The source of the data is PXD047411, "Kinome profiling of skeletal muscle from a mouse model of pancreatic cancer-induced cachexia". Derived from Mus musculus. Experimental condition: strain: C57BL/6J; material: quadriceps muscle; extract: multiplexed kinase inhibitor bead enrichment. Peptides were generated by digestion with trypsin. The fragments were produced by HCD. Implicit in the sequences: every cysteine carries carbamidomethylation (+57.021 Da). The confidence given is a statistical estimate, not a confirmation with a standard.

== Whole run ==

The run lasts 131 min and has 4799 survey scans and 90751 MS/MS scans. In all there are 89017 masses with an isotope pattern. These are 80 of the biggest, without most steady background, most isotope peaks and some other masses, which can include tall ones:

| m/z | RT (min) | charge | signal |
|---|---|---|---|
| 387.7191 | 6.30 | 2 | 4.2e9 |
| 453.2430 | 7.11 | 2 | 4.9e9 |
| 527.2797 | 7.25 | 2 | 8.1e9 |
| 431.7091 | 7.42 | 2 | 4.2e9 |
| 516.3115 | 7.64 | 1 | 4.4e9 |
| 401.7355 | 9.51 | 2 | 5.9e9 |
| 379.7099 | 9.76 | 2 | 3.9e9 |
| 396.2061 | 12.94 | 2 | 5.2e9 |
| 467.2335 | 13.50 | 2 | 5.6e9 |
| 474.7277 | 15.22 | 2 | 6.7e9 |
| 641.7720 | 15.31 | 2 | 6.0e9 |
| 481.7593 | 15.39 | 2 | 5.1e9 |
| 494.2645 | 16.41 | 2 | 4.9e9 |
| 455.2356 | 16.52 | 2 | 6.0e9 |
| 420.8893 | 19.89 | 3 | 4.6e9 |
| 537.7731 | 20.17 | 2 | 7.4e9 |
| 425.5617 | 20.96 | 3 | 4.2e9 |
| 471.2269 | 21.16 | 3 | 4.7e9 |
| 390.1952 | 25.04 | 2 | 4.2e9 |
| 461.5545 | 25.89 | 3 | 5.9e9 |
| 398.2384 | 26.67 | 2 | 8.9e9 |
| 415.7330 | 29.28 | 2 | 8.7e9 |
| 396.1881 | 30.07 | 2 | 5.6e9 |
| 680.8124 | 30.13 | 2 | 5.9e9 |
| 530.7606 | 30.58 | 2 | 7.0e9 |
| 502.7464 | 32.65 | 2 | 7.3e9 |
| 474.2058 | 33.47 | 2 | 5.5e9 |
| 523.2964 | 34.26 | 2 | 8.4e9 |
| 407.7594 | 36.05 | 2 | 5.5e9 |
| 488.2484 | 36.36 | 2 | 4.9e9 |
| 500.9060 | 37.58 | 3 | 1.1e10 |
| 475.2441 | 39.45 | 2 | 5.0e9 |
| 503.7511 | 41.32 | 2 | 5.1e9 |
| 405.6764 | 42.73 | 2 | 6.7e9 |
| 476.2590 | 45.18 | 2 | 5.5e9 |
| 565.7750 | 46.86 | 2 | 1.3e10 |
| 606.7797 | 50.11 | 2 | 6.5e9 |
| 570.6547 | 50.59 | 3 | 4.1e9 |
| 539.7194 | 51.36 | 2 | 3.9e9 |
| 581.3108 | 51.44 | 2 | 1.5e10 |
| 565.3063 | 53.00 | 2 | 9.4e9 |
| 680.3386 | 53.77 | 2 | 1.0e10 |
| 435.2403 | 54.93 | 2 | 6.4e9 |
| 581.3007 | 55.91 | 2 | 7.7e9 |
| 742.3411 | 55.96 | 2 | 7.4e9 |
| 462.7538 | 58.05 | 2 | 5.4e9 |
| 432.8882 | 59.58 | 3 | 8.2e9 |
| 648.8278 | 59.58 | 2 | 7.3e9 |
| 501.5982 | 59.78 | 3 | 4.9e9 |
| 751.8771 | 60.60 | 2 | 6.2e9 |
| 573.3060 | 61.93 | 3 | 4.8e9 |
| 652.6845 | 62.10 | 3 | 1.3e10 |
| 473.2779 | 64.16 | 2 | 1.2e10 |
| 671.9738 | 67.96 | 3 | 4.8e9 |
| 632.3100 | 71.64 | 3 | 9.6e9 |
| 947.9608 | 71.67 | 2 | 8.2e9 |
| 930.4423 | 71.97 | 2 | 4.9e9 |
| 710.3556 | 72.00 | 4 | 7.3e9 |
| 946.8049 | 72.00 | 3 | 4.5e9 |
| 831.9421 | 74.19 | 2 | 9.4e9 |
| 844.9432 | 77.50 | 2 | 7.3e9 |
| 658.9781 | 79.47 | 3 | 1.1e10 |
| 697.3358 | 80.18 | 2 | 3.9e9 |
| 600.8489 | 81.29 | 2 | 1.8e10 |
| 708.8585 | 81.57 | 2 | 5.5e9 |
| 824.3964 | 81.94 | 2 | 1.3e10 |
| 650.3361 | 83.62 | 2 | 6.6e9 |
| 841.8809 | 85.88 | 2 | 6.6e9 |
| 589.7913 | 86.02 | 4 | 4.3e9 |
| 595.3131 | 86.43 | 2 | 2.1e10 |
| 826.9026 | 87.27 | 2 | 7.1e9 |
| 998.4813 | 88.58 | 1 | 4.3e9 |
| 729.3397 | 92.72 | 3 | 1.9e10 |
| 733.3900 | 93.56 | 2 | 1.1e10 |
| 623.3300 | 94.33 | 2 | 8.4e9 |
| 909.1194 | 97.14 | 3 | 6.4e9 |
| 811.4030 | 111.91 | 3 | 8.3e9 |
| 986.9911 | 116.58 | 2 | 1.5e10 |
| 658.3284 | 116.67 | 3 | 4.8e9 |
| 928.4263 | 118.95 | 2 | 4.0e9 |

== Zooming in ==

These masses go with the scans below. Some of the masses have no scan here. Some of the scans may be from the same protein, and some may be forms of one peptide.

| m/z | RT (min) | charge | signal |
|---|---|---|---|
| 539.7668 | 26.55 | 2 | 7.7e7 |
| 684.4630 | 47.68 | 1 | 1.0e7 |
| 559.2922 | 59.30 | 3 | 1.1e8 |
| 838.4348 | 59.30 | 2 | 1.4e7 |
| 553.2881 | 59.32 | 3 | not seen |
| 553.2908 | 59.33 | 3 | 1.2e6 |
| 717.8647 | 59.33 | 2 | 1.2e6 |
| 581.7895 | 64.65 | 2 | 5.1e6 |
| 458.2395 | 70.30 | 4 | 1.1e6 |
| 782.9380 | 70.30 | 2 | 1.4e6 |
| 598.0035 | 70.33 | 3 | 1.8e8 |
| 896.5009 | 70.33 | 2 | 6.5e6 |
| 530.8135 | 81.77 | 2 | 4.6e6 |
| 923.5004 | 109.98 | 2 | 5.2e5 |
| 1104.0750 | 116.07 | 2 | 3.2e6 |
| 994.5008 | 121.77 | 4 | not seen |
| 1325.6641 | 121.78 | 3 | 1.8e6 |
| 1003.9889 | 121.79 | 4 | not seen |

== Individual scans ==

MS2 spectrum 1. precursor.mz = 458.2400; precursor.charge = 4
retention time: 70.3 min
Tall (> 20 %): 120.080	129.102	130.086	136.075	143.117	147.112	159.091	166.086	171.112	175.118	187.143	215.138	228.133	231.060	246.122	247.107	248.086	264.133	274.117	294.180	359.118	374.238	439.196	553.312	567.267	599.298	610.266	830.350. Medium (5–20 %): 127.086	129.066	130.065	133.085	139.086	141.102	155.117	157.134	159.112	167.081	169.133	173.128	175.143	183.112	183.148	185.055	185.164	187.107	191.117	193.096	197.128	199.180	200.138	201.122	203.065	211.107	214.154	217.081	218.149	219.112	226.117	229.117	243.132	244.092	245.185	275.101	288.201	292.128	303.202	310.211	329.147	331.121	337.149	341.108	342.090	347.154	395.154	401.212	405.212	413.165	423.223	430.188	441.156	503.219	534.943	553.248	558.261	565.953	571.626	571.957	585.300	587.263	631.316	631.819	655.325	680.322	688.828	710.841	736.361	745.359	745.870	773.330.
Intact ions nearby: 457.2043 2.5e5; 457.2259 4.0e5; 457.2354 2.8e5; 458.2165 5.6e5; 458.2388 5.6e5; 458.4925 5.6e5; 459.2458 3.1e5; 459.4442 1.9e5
Putative peptide: no confident match

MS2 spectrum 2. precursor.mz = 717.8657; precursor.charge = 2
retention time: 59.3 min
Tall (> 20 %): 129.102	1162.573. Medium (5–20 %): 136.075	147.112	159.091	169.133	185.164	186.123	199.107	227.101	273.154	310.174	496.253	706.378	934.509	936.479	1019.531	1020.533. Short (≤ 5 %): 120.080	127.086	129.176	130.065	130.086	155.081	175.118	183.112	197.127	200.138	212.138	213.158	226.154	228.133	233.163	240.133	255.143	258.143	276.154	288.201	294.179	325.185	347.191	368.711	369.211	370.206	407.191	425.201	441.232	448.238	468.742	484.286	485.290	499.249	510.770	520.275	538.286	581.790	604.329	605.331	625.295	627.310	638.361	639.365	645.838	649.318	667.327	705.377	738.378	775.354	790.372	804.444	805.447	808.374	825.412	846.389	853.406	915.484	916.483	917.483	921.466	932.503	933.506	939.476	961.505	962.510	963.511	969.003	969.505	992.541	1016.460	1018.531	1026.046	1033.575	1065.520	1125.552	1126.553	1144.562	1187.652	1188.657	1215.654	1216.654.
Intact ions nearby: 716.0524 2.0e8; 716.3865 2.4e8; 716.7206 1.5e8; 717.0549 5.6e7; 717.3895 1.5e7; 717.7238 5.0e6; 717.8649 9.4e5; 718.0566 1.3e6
Putative peptide: SGKPEPTIEWYK (0.99)
Fragment assignments: 129.102 y1-18 | 130.086 y1-17 | 136.075 immonium Y | 147.112 y1 | 159.091 immonium W | 255.143 b3-18 | 273.154 b3 | 310.174 y2 | 370.206 b4 | 425.201 int PEPT | 441.232 int EPTI | 468.742 y7^2+ | 496.253 y3 | 499.249 b5 | 538.286 int PEPTI | 581.790 y9^2+ | 625.295 y4 | 627.310 int PTIEW | 645.838 y10^2+ | 667.327 int PEPTIE | 738.378 y5 | 790.372 int PTIEWY | 921.466 b9-18 | 936.479 y7 | 939.476 b9 | 1065.520 y8 | 1125.552 b10 | 1126.553 b10 isotope | 1144.562 y9-18 | 1162.573 y9

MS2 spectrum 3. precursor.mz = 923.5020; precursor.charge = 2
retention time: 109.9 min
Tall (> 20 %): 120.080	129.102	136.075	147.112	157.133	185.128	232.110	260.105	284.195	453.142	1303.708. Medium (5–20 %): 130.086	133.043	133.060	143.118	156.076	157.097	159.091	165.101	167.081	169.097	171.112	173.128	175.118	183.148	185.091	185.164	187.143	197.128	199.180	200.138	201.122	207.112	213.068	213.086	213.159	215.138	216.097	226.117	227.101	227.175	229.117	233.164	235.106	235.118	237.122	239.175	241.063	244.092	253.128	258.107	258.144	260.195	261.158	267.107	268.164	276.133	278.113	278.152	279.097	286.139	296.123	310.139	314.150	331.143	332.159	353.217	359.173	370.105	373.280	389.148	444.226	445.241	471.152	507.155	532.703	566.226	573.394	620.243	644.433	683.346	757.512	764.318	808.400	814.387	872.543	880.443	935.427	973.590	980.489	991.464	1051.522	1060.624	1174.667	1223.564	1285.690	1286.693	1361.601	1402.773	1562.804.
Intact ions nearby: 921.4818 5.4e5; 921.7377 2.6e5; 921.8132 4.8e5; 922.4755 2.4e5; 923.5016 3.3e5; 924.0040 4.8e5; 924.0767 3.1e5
Putative peptide: ALVCVENSTDLASILIK (0.99)
Fragment assignments: 129.102 y1-18 | 130.086 y1-17 | 133.043 immonium C(cam) | 147.112 y1 | 157.133 a2 | 185.128 b2 | 260.195 y2 | 284.195 b3 | 359.173 int VCV | 373.280 y3 | 389.148 int CVE | 444.226 b4 | 573.394 y5 | 644.433 y6 | 757.512 y7 | 872.543 y8 | 973.590 y9 | 1060.624 y10 | 1174.667 y11 | 1285.690 y12-18 | 1286.693 y12-18 isotope | 1303.708 y12 | 1402.773 y13 | 1562.804 y14

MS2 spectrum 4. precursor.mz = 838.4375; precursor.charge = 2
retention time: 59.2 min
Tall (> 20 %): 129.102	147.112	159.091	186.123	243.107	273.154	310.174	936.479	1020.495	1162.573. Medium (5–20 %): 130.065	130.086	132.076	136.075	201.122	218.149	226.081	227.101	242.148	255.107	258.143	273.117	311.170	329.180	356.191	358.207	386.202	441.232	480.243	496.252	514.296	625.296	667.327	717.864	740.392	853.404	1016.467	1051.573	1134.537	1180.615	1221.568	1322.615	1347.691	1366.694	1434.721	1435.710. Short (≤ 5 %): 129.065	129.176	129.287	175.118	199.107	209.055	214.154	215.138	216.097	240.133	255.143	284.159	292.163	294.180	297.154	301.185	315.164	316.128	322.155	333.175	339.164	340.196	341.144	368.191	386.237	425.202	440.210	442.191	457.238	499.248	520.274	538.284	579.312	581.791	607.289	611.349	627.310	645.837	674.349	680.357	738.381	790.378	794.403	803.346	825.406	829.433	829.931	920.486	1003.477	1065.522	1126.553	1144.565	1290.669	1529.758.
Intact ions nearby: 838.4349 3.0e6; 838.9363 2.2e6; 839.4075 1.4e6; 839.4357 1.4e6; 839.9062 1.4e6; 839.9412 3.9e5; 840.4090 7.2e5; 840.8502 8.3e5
Relative to scan 2, the neutral mass is about 241.14 Da heavier. The two peak together, so the shorter may have broken off the longer in the ion source. Recurring here: that scan's y3, y4, y5, y7, y8, y9, y9^2+ and y10^2+. Shifted by that mass: that scan's b3 to 514.296 (b6 here), b4 to 611.349 (b7 here), b5 to 740.392 (b8 here), b9 to 1180.615 (b12 here), b10 to 1366.694 (b13 here).
Putative peptide: AGISGKPEPTIEWYK (0.99)
Fragment assignments: 129.065 b2 | 129.102 y1-18 | 130.086 y1-17 | 136.075 immonium Y | 147.112 y1 | 159.091 immonium W | 186.123 int GK | 199.107 int PT | 201.122 int IS | 214.154 a3 | 215.138 int TI | 227.101 int PE | 240.133 int GIS-18 | 242.148 b3 | 255.143 int SGK-18 | 258.143 int GIS | 273.154 int SGK | 292.163 y2-18 | 301.185 a4 | 310.174 y2 | 311.170 b4-18 | 315.164 int GISG | 316.128 int EW | 329.180 b4 | 358.207 a5 | 368.191 b5-18 | 386.202 b5 | 386.237 int ISGK | 425.202 int PEPT | 441.232 int EPTI | 496.252 y3 | 514.296 b6 | 538.284 int PEPTI | 581.791 y9^2+ | 607.289 y4-18 | 611.349 b7 | 625.296 y4 | 627.310 int PTIEW | 645.837 y10^2+ | 667.327 int PEPTIE | 674.349 y11^2+ | 717.864 y12^2+ | 738.381 y5 | 740.392 b8 | 790.378 int PTIEWY | 794.403 y14-17^2+ | 829.433 p-18^2+ | 829.931 p-18^2+ isotope | 920.486 b10-18 | 936.479 y7 | 1051.573 b11 | 1065.522 y8 | 1144.565 y9-18 | 1162.573 y9 | 1180.615 b12 | 1290.669 y10 | 1347.691 y11 | 1366.694 b13 | 1434.721 y12 | 1529.758 b14

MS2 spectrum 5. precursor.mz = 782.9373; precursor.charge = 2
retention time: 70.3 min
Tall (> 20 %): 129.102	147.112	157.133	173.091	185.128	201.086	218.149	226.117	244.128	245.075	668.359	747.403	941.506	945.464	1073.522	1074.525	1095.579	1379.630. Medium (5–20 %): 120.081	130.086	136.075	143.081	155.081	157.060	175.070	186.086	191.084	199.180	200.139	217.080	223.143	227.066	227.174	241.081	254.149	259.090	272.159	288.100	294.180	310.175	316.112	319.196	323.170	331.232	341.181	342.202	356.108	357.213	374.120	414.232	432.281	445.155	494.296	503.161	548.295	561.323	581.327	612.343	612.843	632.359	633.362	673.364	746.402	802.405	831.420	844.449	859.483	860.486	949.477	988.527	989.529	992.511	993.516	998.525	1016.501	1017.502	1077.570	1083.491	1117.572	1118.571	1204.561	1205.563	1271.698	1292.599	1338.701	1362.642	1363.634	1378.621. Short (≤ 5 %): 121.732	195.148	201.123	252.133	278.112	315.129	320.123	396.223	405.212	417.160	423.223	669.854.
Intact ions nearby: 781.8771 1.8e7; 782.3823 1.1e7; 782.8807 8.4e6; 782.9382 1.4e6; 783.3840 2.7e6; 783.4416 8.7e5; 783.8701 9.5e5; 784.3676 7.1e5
Putative peptide: ILDKPGPPGGPIEFK (0.99)
Fragment assignments: 120.081 immonium F | 129.102 y1-18 | 130.086 y1-17 | 147.112 y1 | 199.180 a2 | 227.174 b2 | 252.133 int PGP | 294.180 y2 | 341.181 int DKP | 342.202 b3 | 357.213 int LDK | 405.212 y3-18 | 423.223 y3 | 548.295 y11^2+ | 612.343 y12^2+ | 612.843 y12^2+ isotope | 633.362 y5 | 669.854 y13^2+ | 747.403 y7 | 844.449 y8 | 941.506 y9 | 998.525 y10 | 1077.570 y11-18 | 1095.579 y11 | 1271.698 b13 | 1338.701 y13

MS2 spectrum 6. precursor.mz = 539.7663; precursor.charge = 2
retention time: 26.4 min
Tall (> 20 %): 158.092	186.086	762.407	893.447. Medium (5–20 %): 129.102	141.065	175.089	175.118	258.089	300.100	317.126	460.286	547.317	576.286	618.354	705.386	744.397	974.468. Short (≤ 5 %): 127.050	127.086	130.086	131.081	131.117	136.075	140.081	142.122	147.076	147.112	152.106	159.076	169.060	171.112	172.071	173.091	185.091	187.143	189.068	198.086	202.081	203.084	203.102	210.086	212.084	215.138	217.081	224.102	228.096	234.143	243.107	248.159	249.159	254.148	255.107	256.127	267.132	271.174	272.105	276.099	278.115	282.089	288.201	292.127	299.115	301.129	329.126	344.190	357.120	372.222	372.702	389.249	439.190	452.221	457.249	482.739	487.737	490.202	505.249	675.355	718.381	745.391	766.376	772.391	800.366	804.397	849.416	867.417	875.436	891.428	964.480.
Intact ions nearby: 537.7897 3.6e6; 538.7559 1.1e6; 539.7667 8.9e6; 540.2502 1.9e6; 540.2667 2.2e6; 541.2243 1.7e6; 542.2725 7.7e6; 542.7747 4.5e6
Putative peptide: NAMGSASATIR (0.99)
Fragment assignments: 131.081 int SA-28 | 141.065 int SA-18 | 158.092 a2 | 159.076 int SA | 169.060 b2-17 | 173.091 int AT | 175.089 int AM-28 | 175.118 y1 | 186.086 b2 | 187.143 int TI-28 | 189.068 int MG | 203.084 int AM | 215.138 int TI | 258.089 int MGS-18 | 271.174 y2-17 | 276.099 int MGS | 288.201 y2 | 299.115 b3-18 | 300.100 b3-17 | 317.126 b3 | 344.190 y7-18^2+ | 357.120 b4-17 | 372.222 y3-17 | 372.702 y8-18^2+ | 389.249 y3 | 460.286 y4 | 547.317 y5 | 618.354 y6 | 705.386 y7 | 744.397 y8-18 | 762.407 y8 | 875.436 y9-18 | 893.447 y9 | 964.480 y10

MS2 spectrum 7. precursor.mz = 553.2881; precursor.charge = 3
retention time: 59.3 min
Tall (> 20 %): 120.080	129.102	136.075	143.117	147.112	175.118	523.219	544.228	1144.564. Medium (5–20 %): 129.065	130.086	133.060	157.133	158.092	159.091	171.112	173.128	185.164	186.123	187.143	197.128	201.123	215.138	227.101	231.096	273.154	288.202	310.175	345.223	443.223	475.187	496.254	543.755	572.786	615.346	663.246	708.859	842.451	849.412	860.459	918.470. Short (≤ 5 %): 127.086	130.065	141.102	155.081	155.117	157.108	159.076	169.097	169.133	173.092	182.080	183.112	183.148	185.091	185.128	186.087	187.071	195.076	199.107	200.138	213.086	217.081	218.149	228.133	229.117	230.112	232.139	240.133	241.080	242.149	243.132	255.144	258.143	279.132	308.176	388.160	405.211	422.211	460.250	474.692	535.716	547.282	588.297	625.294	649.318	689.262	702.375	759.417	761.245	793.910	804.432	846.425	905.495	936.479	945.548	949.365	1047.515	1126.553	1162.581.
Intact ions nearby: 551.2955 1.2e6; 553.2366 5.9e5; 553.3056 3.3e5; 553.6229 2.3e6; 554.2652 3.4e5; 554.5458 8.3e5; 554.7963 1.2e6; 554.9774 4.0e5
Putative peptide: no confident match

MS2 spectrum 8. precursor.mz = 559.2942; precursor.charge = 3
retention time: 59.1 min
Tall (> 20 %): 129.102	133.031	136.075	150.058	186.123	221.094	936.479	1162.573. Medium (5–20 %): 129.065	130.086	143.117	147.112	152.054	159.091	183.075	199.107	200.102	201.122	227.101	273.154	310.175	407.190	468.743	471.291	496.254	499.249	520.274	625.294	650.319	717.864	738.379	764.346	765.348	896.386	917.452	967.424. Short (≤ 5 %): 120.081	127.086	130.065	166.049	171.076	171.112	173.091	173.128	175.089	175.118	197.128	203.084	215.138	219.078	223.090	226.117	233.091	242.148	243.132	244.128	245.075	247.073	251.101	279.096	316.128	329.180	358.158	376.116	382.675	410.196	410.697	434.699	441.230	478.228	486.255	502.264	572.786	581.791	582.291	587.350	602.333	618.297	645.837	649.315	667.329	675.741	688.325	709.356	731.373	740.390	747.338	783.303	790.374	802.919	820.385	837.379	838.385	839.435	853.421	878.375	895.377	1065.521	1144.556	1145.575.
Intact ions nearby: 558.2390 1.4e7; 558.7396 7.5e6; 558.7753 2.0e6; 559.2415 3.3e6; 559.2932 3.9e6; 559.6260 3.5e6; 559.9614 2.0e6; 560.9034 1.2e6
The same neutral mass as scan 4, in a different charge state and at about the same time. Recurring here: scan 4's y4, y5, y7, y8, y9, y9^2+, y10^2+ and y12^2+.
Putative peptide: AGISGKPEPTIEWYK (0.99)
Fragment assignments: 129.065 b2 | 129.102 y1-18 | 130.086 y1-17 | 136.075 immonium Y | 147.112 y1 | 159.091 immonium W | 242.148 b3 | 273.154 int SGK | 310.175 y2 | 329.180 b4 | 441.230 int EPTI | 468.743 y7^2+ | 496.254 y3 | 572.786 y9-18^2+ | 581.791 y9^2+ | 582.291 y9^2+ isotope | 625.294 y4 | 645.837 y10^2+ | 667.329 int PEPTIE | 709.356 y12-17^2+ | 717.864 y12^2+ | 738.379 y5 | 740.390 b8 | 790.374 int PTIEWY | 802.919 y14^2+ | 936.479 y7 | 1065.521 y8 | 1144.556 y9-18 | 1162.573 y9

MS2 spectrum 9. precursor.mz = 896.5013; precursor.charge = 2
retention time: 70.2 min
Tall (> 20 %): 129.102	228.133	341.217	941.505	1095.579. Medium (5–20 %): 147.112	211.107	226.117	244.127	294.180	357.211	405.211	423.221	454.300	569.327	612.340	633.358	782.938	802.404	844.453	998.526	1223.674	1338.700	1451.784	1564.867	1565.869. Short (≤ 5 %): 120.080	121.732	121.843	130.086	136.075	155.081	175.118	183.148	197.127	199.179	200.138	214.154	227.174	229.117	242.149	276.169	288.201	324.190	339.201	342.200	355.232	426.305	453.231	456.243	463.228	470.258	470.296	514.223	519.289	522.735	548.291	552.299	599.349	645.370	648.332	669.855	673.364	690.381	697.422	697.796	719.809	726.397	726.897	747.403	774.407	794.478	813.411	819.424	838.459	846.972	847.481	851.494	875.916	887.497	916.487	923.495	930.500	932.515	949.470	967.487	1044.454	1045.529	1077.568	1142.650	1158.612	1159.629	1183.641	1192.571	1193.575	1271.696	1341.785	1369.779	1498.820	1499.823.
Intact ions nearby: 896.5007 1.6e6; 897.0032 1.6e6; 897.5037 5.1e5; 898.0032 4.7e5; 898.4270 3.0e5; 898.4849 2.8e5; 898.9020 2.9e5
Compared with scan 5, this peptide measures about 227.13 Da heavier. The two peak together, so the shorter may have broken off the longer in the ion source. The peaks in common include that scan's y8, y9, y10, y11, y11^2+, y12^2+, y13 and y13^2+. Moved by the same mass: that scan's b2 to 454.300 (b4 here), b3 to 569.327 (b5 here), b13 to 1498.820 (b15 here).
Putative peptide: VQILDKPGPPGGPIEFK (0.99)
Fragment assignments: 120.080 immonium F | 129.102 y1-18 | 130.086 y1-17 | 147.112 y1 | 155.081 int PG | 199.179 int IL-28 | 200.138 a2 | 211.107 b2-17 | 214.154 int QI-28 | 227.174 int IL | 228.133 b2 | 229.117 int LD | 242.149 int QI | 244.127 int DK | 276.169 y2-18 | 294.180 y2 | 324.190 b3-17 | 341.217 b3 | 342.200 int ILD | 355.232 int QIL | 357.211 int LDK | 405.211 y3-18 | 423.221 y3 | 426.305 a4 | 454.300 b4 | 463.228 int PGPPGG | 470.258 int QILD | 470.296 int ILDK | 519.289 int PPGGPI | 548.291 y11^2+ | 552.299 b5-17 | 569.327 b5 | 612.340 y12^2+ | 633.358 y5 | 669.855 y13^2+ | 690.381 y6 | 697.422 b6 | 726.397 y14^2+ | 726.897 y14^2+ isotope | 747.403 y7 | 782.938 y15^2+ | 794.478 b7 | 838.459 y16-17^2+ | 844.453 y8 | 846.972 y16^2+ | 847.481 y16^2+ isotope | 851.494 b8 | 887.497 p-18^2+ | 923.495 y9-18 | 941.505 y9 | 998.526 y10 | 1077.568 y11-18 | 1095.579 y11 | 1223.674 y12 | 1338.700 y13 | 1341.785 a14 | 1369.779 b14 | 1451.784 y14 | 1498.820 b15 | 1499.823 b15 isotope | 1564.867 y15 | 1565.869 y15 isotope

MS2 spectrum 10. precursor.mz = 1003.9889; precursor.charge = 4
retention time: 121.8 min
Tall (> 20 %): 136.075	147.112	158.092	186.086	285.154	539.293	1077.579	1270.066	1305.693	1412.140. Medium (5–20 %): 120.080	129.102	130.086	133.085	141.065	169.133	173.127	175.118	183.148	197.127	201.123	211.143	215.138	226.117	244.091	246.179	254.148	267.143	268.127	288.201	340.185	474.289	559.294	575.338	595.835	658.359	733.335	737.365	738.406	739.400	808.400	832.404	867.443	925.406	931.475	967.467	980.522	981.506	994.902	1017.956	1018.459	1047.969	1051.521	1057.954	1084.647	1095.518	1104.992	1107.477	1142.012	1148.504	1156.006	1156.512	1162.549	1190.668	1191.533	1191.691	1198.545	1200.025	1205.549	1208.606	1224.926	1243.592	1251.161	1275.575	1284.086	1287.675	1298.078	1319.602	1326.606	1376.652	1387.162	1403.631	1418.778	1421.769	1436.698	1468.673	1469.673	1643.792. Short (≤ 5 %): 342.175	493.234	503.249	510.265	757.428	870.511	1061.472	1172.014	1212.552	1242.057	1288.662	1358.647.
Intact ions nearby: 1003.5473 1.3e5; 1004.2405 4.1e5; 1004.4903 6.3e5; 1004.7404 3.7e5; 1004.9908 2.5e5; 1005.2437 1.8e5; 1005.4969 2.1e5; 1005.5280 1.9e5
Putative peptide: NAVGSVSNPSEVVGPITCIDSYGGPVIDLPLEYTEVVK + a potassium ion in place of a proton (+37.956 Da) (site open) (0.40)
Fragment assignments: 129.102 y1-18 | 130.086 y1-17 | 136.075 immonium Y | 147.112 y1 | 158.092 a2 | 169.133 int PV-28 | 173.127 y3^2+ | 183.148 int PI-28 | 186.086 b2 | 197.127 int PV | 211.143 int PI | 215.138 int IT | 246.179 y2 | 254.148 int VGP | 267.143 b3-18 | 268.127 b3-17 | 285.154 b3 | 340.185 int PLE | 342.175 b4 | 474.289 y4 | 503.249 int PLEY | 510.265 b6-18 | 539.293 y9^2+ | 575.338 y5 | 595.835 y10^2+ | 733.335 int PLEYTE | 738.406 y6 | 808.400 b9-18 | 867.443 y7 | 980.522 y8 | 981.506 y18-17^2+ | 1077.579 y9 | 1190.668 y10 | 1287.675 y11-18 | 1288.662 y11-17 | 1305.693 y11 | 1358.647 y24^2+ | 1387.162 y25^2+ | 1418.778 y12 | 1436.698 y26^2+

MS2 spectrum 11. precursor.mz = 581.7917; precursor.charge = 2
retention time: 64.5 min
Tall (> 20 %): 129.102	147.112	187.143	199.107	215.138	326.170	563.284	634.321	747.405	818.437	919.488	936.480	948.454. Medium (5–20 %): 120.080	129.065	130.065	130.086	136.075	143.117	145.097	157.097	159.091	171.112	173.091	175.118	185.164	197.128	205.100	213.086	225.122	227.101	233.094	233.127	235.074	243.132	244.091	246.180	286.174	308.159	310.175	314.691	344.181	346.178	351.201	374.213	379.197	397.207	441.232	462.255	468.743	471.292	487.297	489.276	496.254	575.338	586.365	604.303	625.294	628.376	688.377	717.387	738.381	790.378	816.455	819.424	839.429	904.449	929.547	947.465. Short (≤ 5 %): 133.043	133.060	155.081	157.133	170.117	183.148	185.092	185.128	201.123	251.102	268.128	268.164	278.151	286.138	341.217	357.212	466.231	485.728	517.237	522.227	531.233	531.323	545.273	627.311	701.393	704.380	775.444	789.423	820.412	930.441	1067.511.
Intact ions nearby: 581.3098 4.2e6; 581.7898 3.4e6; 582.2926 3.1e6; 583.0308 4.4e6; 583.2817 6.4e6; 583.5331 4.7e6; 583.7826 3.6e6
Relative to scan 2, this peptide measures about 272.15 Da lighter. Shared peaks include scan 2's y1, y2, y3, y4, y5, y7 and y7^2+. Moved by the same mass: scan 2's b5 to 227.101 (b2 here).
Putative peptide: PEPTIEWYK (0.95)
Fragment assignments: 129.102 y1-18 | 130.086 y1-17 | 136.075 immonium Y | 147.112 y1 | 159.091 immonium W | 199.107 a2 | 227.101 b2 | 310.175 y2 | 468.743 y7^2+ | 496.254 y3 | 625.294 y4 | 738.381 y5 | 839.429 y6 | 936.480 y7

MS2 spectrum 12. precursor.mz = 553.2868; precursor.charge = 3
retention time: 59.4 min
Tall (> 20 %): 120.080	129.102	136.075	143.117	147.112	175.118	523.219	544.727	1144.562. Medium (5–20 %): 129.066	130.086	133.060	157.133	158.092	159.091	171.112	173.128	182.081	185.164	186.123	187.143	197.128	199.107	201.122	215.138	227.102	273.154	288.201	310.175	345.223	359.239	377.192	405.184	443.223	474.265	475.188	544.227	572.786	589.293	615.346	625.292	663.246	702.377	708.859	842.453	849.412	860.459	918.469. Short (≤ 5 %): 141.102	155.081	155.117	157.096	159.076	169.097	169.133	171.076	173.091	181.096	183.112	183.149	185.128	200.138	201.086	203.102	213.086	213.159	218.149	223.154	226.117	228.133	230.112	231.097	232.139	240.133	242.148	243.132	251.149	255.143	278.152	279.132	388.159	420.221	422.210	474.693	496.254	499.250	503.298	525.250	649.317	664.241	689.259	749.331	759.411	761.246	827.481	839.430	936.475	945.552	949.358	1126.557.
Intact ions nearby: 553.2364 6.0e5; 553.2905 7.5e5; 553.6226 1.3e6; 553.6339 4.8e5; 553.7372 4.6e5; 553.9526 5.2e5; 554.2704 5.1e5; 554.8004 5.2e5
Against scan 4, this peptide measures about 18.02 Da lighter. The peaks in common include scan 4's b2, b3, y1, y2, y3, y4 and y7. Shifted by that mass, divided by the ion's charge: scan 4's y9 to 1144.562, y9^2+ to 572.786, y12^2+ to 708.859.
Putative peptide: AGISGKPE(-h2o)PTIEWYK (0.80); else AGISGKPEPT(-h2o)IEWYK (0.05)
Localization is not certain.
Fragment assignments (first sequence): 129.066 b2 | 129.102 y1-18 | 130.086 y1-17 | 136.075 immonium Y | 147.112 y1 | 159.091 immonium W | 242.148 b3 | 255.143 int SGK-18 | 273.154 int SGK | 310.175 y2 | 420.221 y6^2+ | 496.254 y3 | 572.786 y9^2+ | 625.292 y4 | 649.317 int PE(-h2o)PTIE | 708.859 y12^2+ | 839.430 y6 | 918.469 y7-18 | 936.475 y7 | 1126.557 y9-18 | 1144.562 y9

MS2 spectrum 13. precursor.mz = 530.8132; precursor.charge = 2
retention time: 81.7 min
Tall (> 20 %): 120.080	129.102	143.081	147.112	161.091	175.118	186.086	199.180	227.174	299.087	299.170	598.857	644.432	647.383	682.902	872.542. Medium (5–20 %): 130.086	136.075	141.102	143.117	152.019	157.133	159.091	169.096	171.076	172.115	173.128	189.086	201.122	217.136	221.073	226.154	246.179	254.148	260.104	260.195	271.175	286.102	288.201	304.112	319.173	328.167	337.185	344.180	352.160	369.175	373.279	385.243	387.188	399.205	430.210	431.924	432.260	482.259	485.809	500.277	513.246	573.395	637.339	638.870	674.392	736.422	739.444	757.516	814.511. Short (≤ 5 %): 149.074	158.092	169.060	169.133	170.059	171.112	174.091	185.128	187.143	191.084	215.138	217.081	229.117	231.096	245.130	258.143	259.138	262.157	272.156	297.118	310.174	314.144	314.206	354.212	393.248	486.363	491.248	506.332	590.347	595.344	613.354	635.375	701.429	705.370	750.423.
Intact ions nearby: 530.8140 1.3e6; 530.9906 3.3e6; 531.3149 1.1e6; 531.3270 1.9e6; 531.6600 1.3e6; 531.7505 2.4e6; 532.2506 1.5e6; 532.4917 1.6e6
Against scan 3, this peptide measures about 785.38 Da lighter. Shared peaks include scan 3's y1, y2, y3, y5, y6, y7 and y8.
Putative peptide: STDLASILIK (0.99)
Fragment assignments: 129.102 y1-18 | 130.086 y1-17 | 147.112 y1 | 161.091 a2 | 171.076 b2-18 | 189.086 b2 | 260.195 y2 | 286.102 b3-18 | 304.112 b3 | 314.206 y6-17^2+ | 373.279 y3 | 486.363 y4 | 573.395 y5 | 644.432 y6 | 757.516 y7 | 872.542 y8

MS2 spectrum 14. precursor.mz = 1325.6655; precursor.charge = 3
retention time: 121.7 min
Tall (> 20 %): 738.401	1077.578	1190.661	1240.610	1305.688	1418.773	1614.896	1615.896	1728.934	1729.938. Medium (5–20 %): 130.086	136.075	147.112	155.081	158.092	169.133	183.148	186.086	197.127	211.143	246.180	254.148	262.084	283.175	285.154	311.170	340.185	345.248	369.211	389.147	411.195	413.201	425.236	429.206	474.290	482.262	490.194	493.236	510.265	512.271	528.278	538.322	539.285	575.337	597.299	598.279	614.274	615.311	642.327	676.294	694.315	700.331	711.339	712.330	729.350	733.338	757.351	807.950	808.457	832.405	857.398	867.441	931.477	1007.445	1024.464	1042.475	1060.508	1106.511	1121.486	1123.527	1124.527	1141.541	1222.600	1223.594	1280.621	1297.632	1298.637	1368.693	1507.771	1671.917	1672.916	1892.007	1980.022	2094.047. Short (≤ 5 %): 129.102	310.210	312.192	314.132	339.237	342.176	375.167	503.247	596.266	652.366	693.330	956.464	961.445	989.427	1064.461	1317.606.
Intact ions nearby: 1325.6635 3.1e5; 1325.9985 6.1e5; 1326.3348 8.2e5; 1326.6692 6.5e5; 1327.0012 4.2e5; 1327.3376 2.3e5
Putative peptide: NAVGSVSNPSEVVGPITCIDSYGGPVIDLPLEYTEVVK (0.99)
Fragment assignments: 129.102 y1-18 | 130.086 y1-17 | 136.075 immonium Y | 147.112 y1 | 155.081 int GP | 158.092 a2 | 169.133 int PV-28 | 183.148 int PI-28 | 186.086 b2 | 197.127 int PV | 211.143 int PI | 246.180 y2 | 254.148 int VGP | 262.084 int TC | 285.154 b3 | 310.210 int PVI | 311.170 int GGPV | 312.192 int PIT | 314.132 int PSE | 340.185 int PLE | 342.176 b4 | 345.248 y3 | 369.211 int GPIT | 375.167 int ITC | 389.147 int CID | 411.195 b5-18 | 413.201 int PSEV | 425.236 int PVID | 429.206 b5 | 474.290 y4 | 490.194 int TCID | 503.247 int PLEY | 510.265 b6-18 | 512.271 int PSEVV | 528.278 b6 | 538.322 int PVIDL | 575.337 y5 | 597.299 b7-18 | 598.279 b7-17 | 615.311 b7 | 700.331 int PITCID | 711.339 b8-18 | 729.350 b8 | 733.338 int PLEYTE | 738.401 y6 | 807.950 y14^2+ | 808.457 y14^2+ isotope | 867.441 y7 | 1024.464 b11-18 | 1042.475 b11 | 1077.578 y9 | 1123.527 b12-18 | 1124.527 b12-17 | 1141.541 b12 | 1190.661 y10 | 1222.600 b13-18 | 1223.594 b13-17 | 1240.610 b13 | 1297.632 b14 | 1298.637 b14 isotope | 1305.688 y11 | 1418.773 y12 | 1507.771 b16 | 1614.896 y14 | 1615.896 y14 isotope | 1671.917 y15 | 1672.916 y15 isotope | 1728.934 y16 | 1729.938 y16 isotope | 1892.007 y17 | 2094.047 y19

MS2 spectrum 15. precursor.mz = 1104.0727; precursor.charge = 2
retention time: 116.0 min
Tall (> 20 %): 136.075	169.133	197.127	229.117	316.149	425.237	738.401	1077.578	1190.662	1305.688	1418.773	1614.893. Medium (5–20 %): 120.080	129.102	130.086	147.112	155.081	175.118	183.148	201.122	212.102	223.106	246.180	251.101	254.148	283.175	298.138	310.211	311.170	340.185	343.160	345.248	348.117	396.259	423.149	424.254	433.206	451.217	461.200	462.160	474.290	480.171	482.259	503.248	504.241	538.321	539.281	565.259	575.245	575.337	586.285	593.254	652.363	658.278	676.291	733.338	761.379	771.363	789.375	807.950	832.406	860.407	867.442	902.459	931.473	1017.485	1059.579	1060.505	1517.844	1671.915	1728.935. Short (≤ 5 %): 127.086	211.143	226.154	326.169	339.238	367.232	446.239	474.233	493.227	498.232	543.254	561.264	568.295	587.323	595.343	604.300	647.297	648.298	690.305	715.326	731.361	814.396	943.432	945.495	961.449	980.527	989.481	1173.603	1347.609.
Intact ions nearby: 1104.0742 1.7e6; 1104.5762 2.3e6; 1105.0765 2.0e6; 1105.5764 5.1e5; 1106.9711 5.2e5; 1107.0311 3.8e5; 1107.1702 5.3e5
Against scan 14, this peptide measures about 1767.84 Da lighter. Recurring here: scan 14's y9, y10, y11, y12, y14, y14^2+, y15 and y16.
Putative peptide: IDSYGGPVIDLPLEYTEVVK (0.99)
Fragment assignments: 127.086 int GP-28 | 129.102 y1-18 | 130.086 y1-17 | 136.075 immonium Y | 147.112 y1 | 155.081 int GP | 169.133 int PV-28 | 183.148 int LP-28 | 197.127 int PV | 201.122 a2 | 211.143 int LP | 212.102 int GGP | 223.106 int SY-28 | 229.117 b2 | 246.180 y2 | 251.101 int SY | 254.148 int GPV | 298.138 b3-18 | 310.211 int PVI | 311.170 int GGPV | 316.149 b3 | 326.169 int DLP | 340.185 int PLE | 345.248 y3 | 367.232 int GPVI | 423.149 int DSYG | 425.237 int PVID | 461.200 b4-18 | 474.290 y4 | 493.227 int YTEV | 503.248 int PLEY | 538.321 int PVIDL | 565.259 a6 | 575.245 b6-18 | 575.337 y5 | 587.323 y10-17^2+ | 593.254 b6 | 690.305 b7 | 733.338 int PLEYTE | 738.401 y6 | 761.379 a8 | 771.363 b8-18 | 789.375 b8 | 807.950 y14^2+ | 867.442 y7 | 902.459 b9 | 980.527 y8 | 1017.485 b10 | 1077.578 y9 | 1190.662 y10 | 1305.688 y11 | 1418.773 y12 | 1517.844 y13 | 1614.893 y14 | 1671.915 y15 | 1728.935 y16

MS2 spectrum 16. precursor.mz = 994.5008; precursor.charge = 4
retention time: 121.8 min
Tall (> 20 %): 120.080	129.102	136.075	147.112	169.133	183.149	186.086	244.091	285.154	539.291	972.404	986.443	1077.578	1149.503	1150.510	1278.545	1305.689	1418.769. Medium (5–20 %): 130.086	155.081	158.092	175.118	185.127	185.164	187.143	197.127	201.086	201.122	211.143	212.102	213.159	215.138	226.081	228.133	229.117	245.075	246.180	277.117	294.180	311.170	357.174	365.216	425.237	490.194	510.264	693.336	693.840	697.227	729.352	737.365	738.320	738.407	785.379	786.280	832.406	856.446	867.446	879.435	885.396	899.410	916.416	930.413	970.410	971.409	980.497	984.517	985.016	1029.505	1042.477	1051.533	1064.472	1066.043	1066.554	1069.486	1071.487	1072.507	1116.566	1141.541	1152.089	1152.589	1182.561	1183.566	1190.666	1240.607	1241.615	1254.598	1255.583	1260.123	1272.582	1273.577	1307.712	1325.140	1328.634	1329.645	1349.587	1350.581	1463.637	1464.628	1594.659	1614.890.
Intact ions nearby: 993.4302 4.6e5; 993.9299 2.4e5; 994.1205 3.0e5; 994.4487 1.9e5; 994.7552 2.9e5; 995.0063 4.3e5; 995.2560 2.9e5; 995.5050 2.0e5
The same neutral mass as scan 14, at another charge and at about the same time. Shared peaks include scan 14's y2, y6, y7, y9, y10, y11, y12 and y14.
Putative peptide: NAVGSVSNPSEVVGPITCIDSYGGPVIDLPLEYTEVVK (0.90)
Fragment assignments: 129.102 y1-18 | 130.086 y1-17 | 136.075 immonium Y | 147.112 y1 | 158.092 a2 | 186.086 b2 | 212.102 int GGP | 228.133 int AVG | 246.180 y2 | 285.154 b3 | 311.170 int GGPV | 425.237 int PVID | 490.194 int TCID | 510.264 b6-18 | 539.291 y9^2+ | 729.352 b8 | 738.407 y6 | 867.446 y7 | 1042.477 b11 | 1077.578 y9 | 1141.541 b12 | 1190.666 y10 | 1240.607 b13 | 1305.689 y11 | 1418.769 y12 | 1614.890 y14

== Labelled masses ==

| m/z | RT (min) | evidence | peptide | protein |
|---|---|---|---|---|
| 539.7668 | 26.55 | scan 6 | NAMGSASATIR | Ttn |
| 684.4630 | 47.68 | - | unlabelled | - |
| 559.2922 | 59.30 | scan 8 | AGISGKPEPTIEWYK | Ttn |
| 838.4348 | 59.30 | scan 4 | AGISGKPEPTIEWYK | Ttn |
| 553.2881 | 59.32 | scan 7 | unlabelled | - |
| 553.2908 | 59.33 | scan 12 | AGISGKPE(-h2o)PTIEWYK (site uncertain) | Ttn |
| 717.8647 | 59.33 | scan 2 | SGKPEPTIEWYK | Ttn |
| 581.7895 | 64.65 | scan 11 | PEPTIEWYK | Ttn |
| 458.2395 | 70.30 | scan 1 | unlabelled | - |
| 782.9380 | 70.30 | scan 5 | ILDKPGPPGGPIEFK | Ttn |
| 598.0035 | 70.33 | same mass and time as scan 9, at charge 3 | VQILDKPGPPGGPIEFK | Ttn |
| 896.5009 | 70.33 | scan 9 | VQILDKPGPPGGPIEFK | Ttn |
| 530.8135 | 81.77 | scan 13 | STDLASILIK | Ttn |
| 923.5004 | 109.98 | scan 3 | ALVCVENSTDLASILIK | Ttn |
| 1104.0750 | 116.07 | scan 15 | IDSYGGPVIDLPLEYTEVVK | Ttn |
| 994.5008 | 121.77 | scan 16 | NAVGSVSNPSEVVGPITCIDSYGGPVIDLPLEYTEVVK | Ttn |
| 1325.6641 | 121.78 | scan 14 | NAVGSVSNPSEVVGPITCIDSYGGPVIDLPLEYTEVVK | Ttn |
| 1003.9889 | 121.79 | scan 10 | NAVGSVSNPSEVVGPITCIDSYGGPVIDLPLEYTEVVK with a potassium ion in place of a proton (+37.956 Da); the site is not settled (only a guess) | Ttn, if the peptide is right |

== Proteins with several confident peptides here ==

- Scans 2, 3, 4, 5, 6, 8, 9, 11, 12, 13, 14, 15 and 16: 10 peptides of Titin (Ttn, A2ASS6). These scans cover residues 28635-28672, 28683-28697, 28706-28722 and 28738-28765 of its 35213 residues. Scan 10 may belong here too.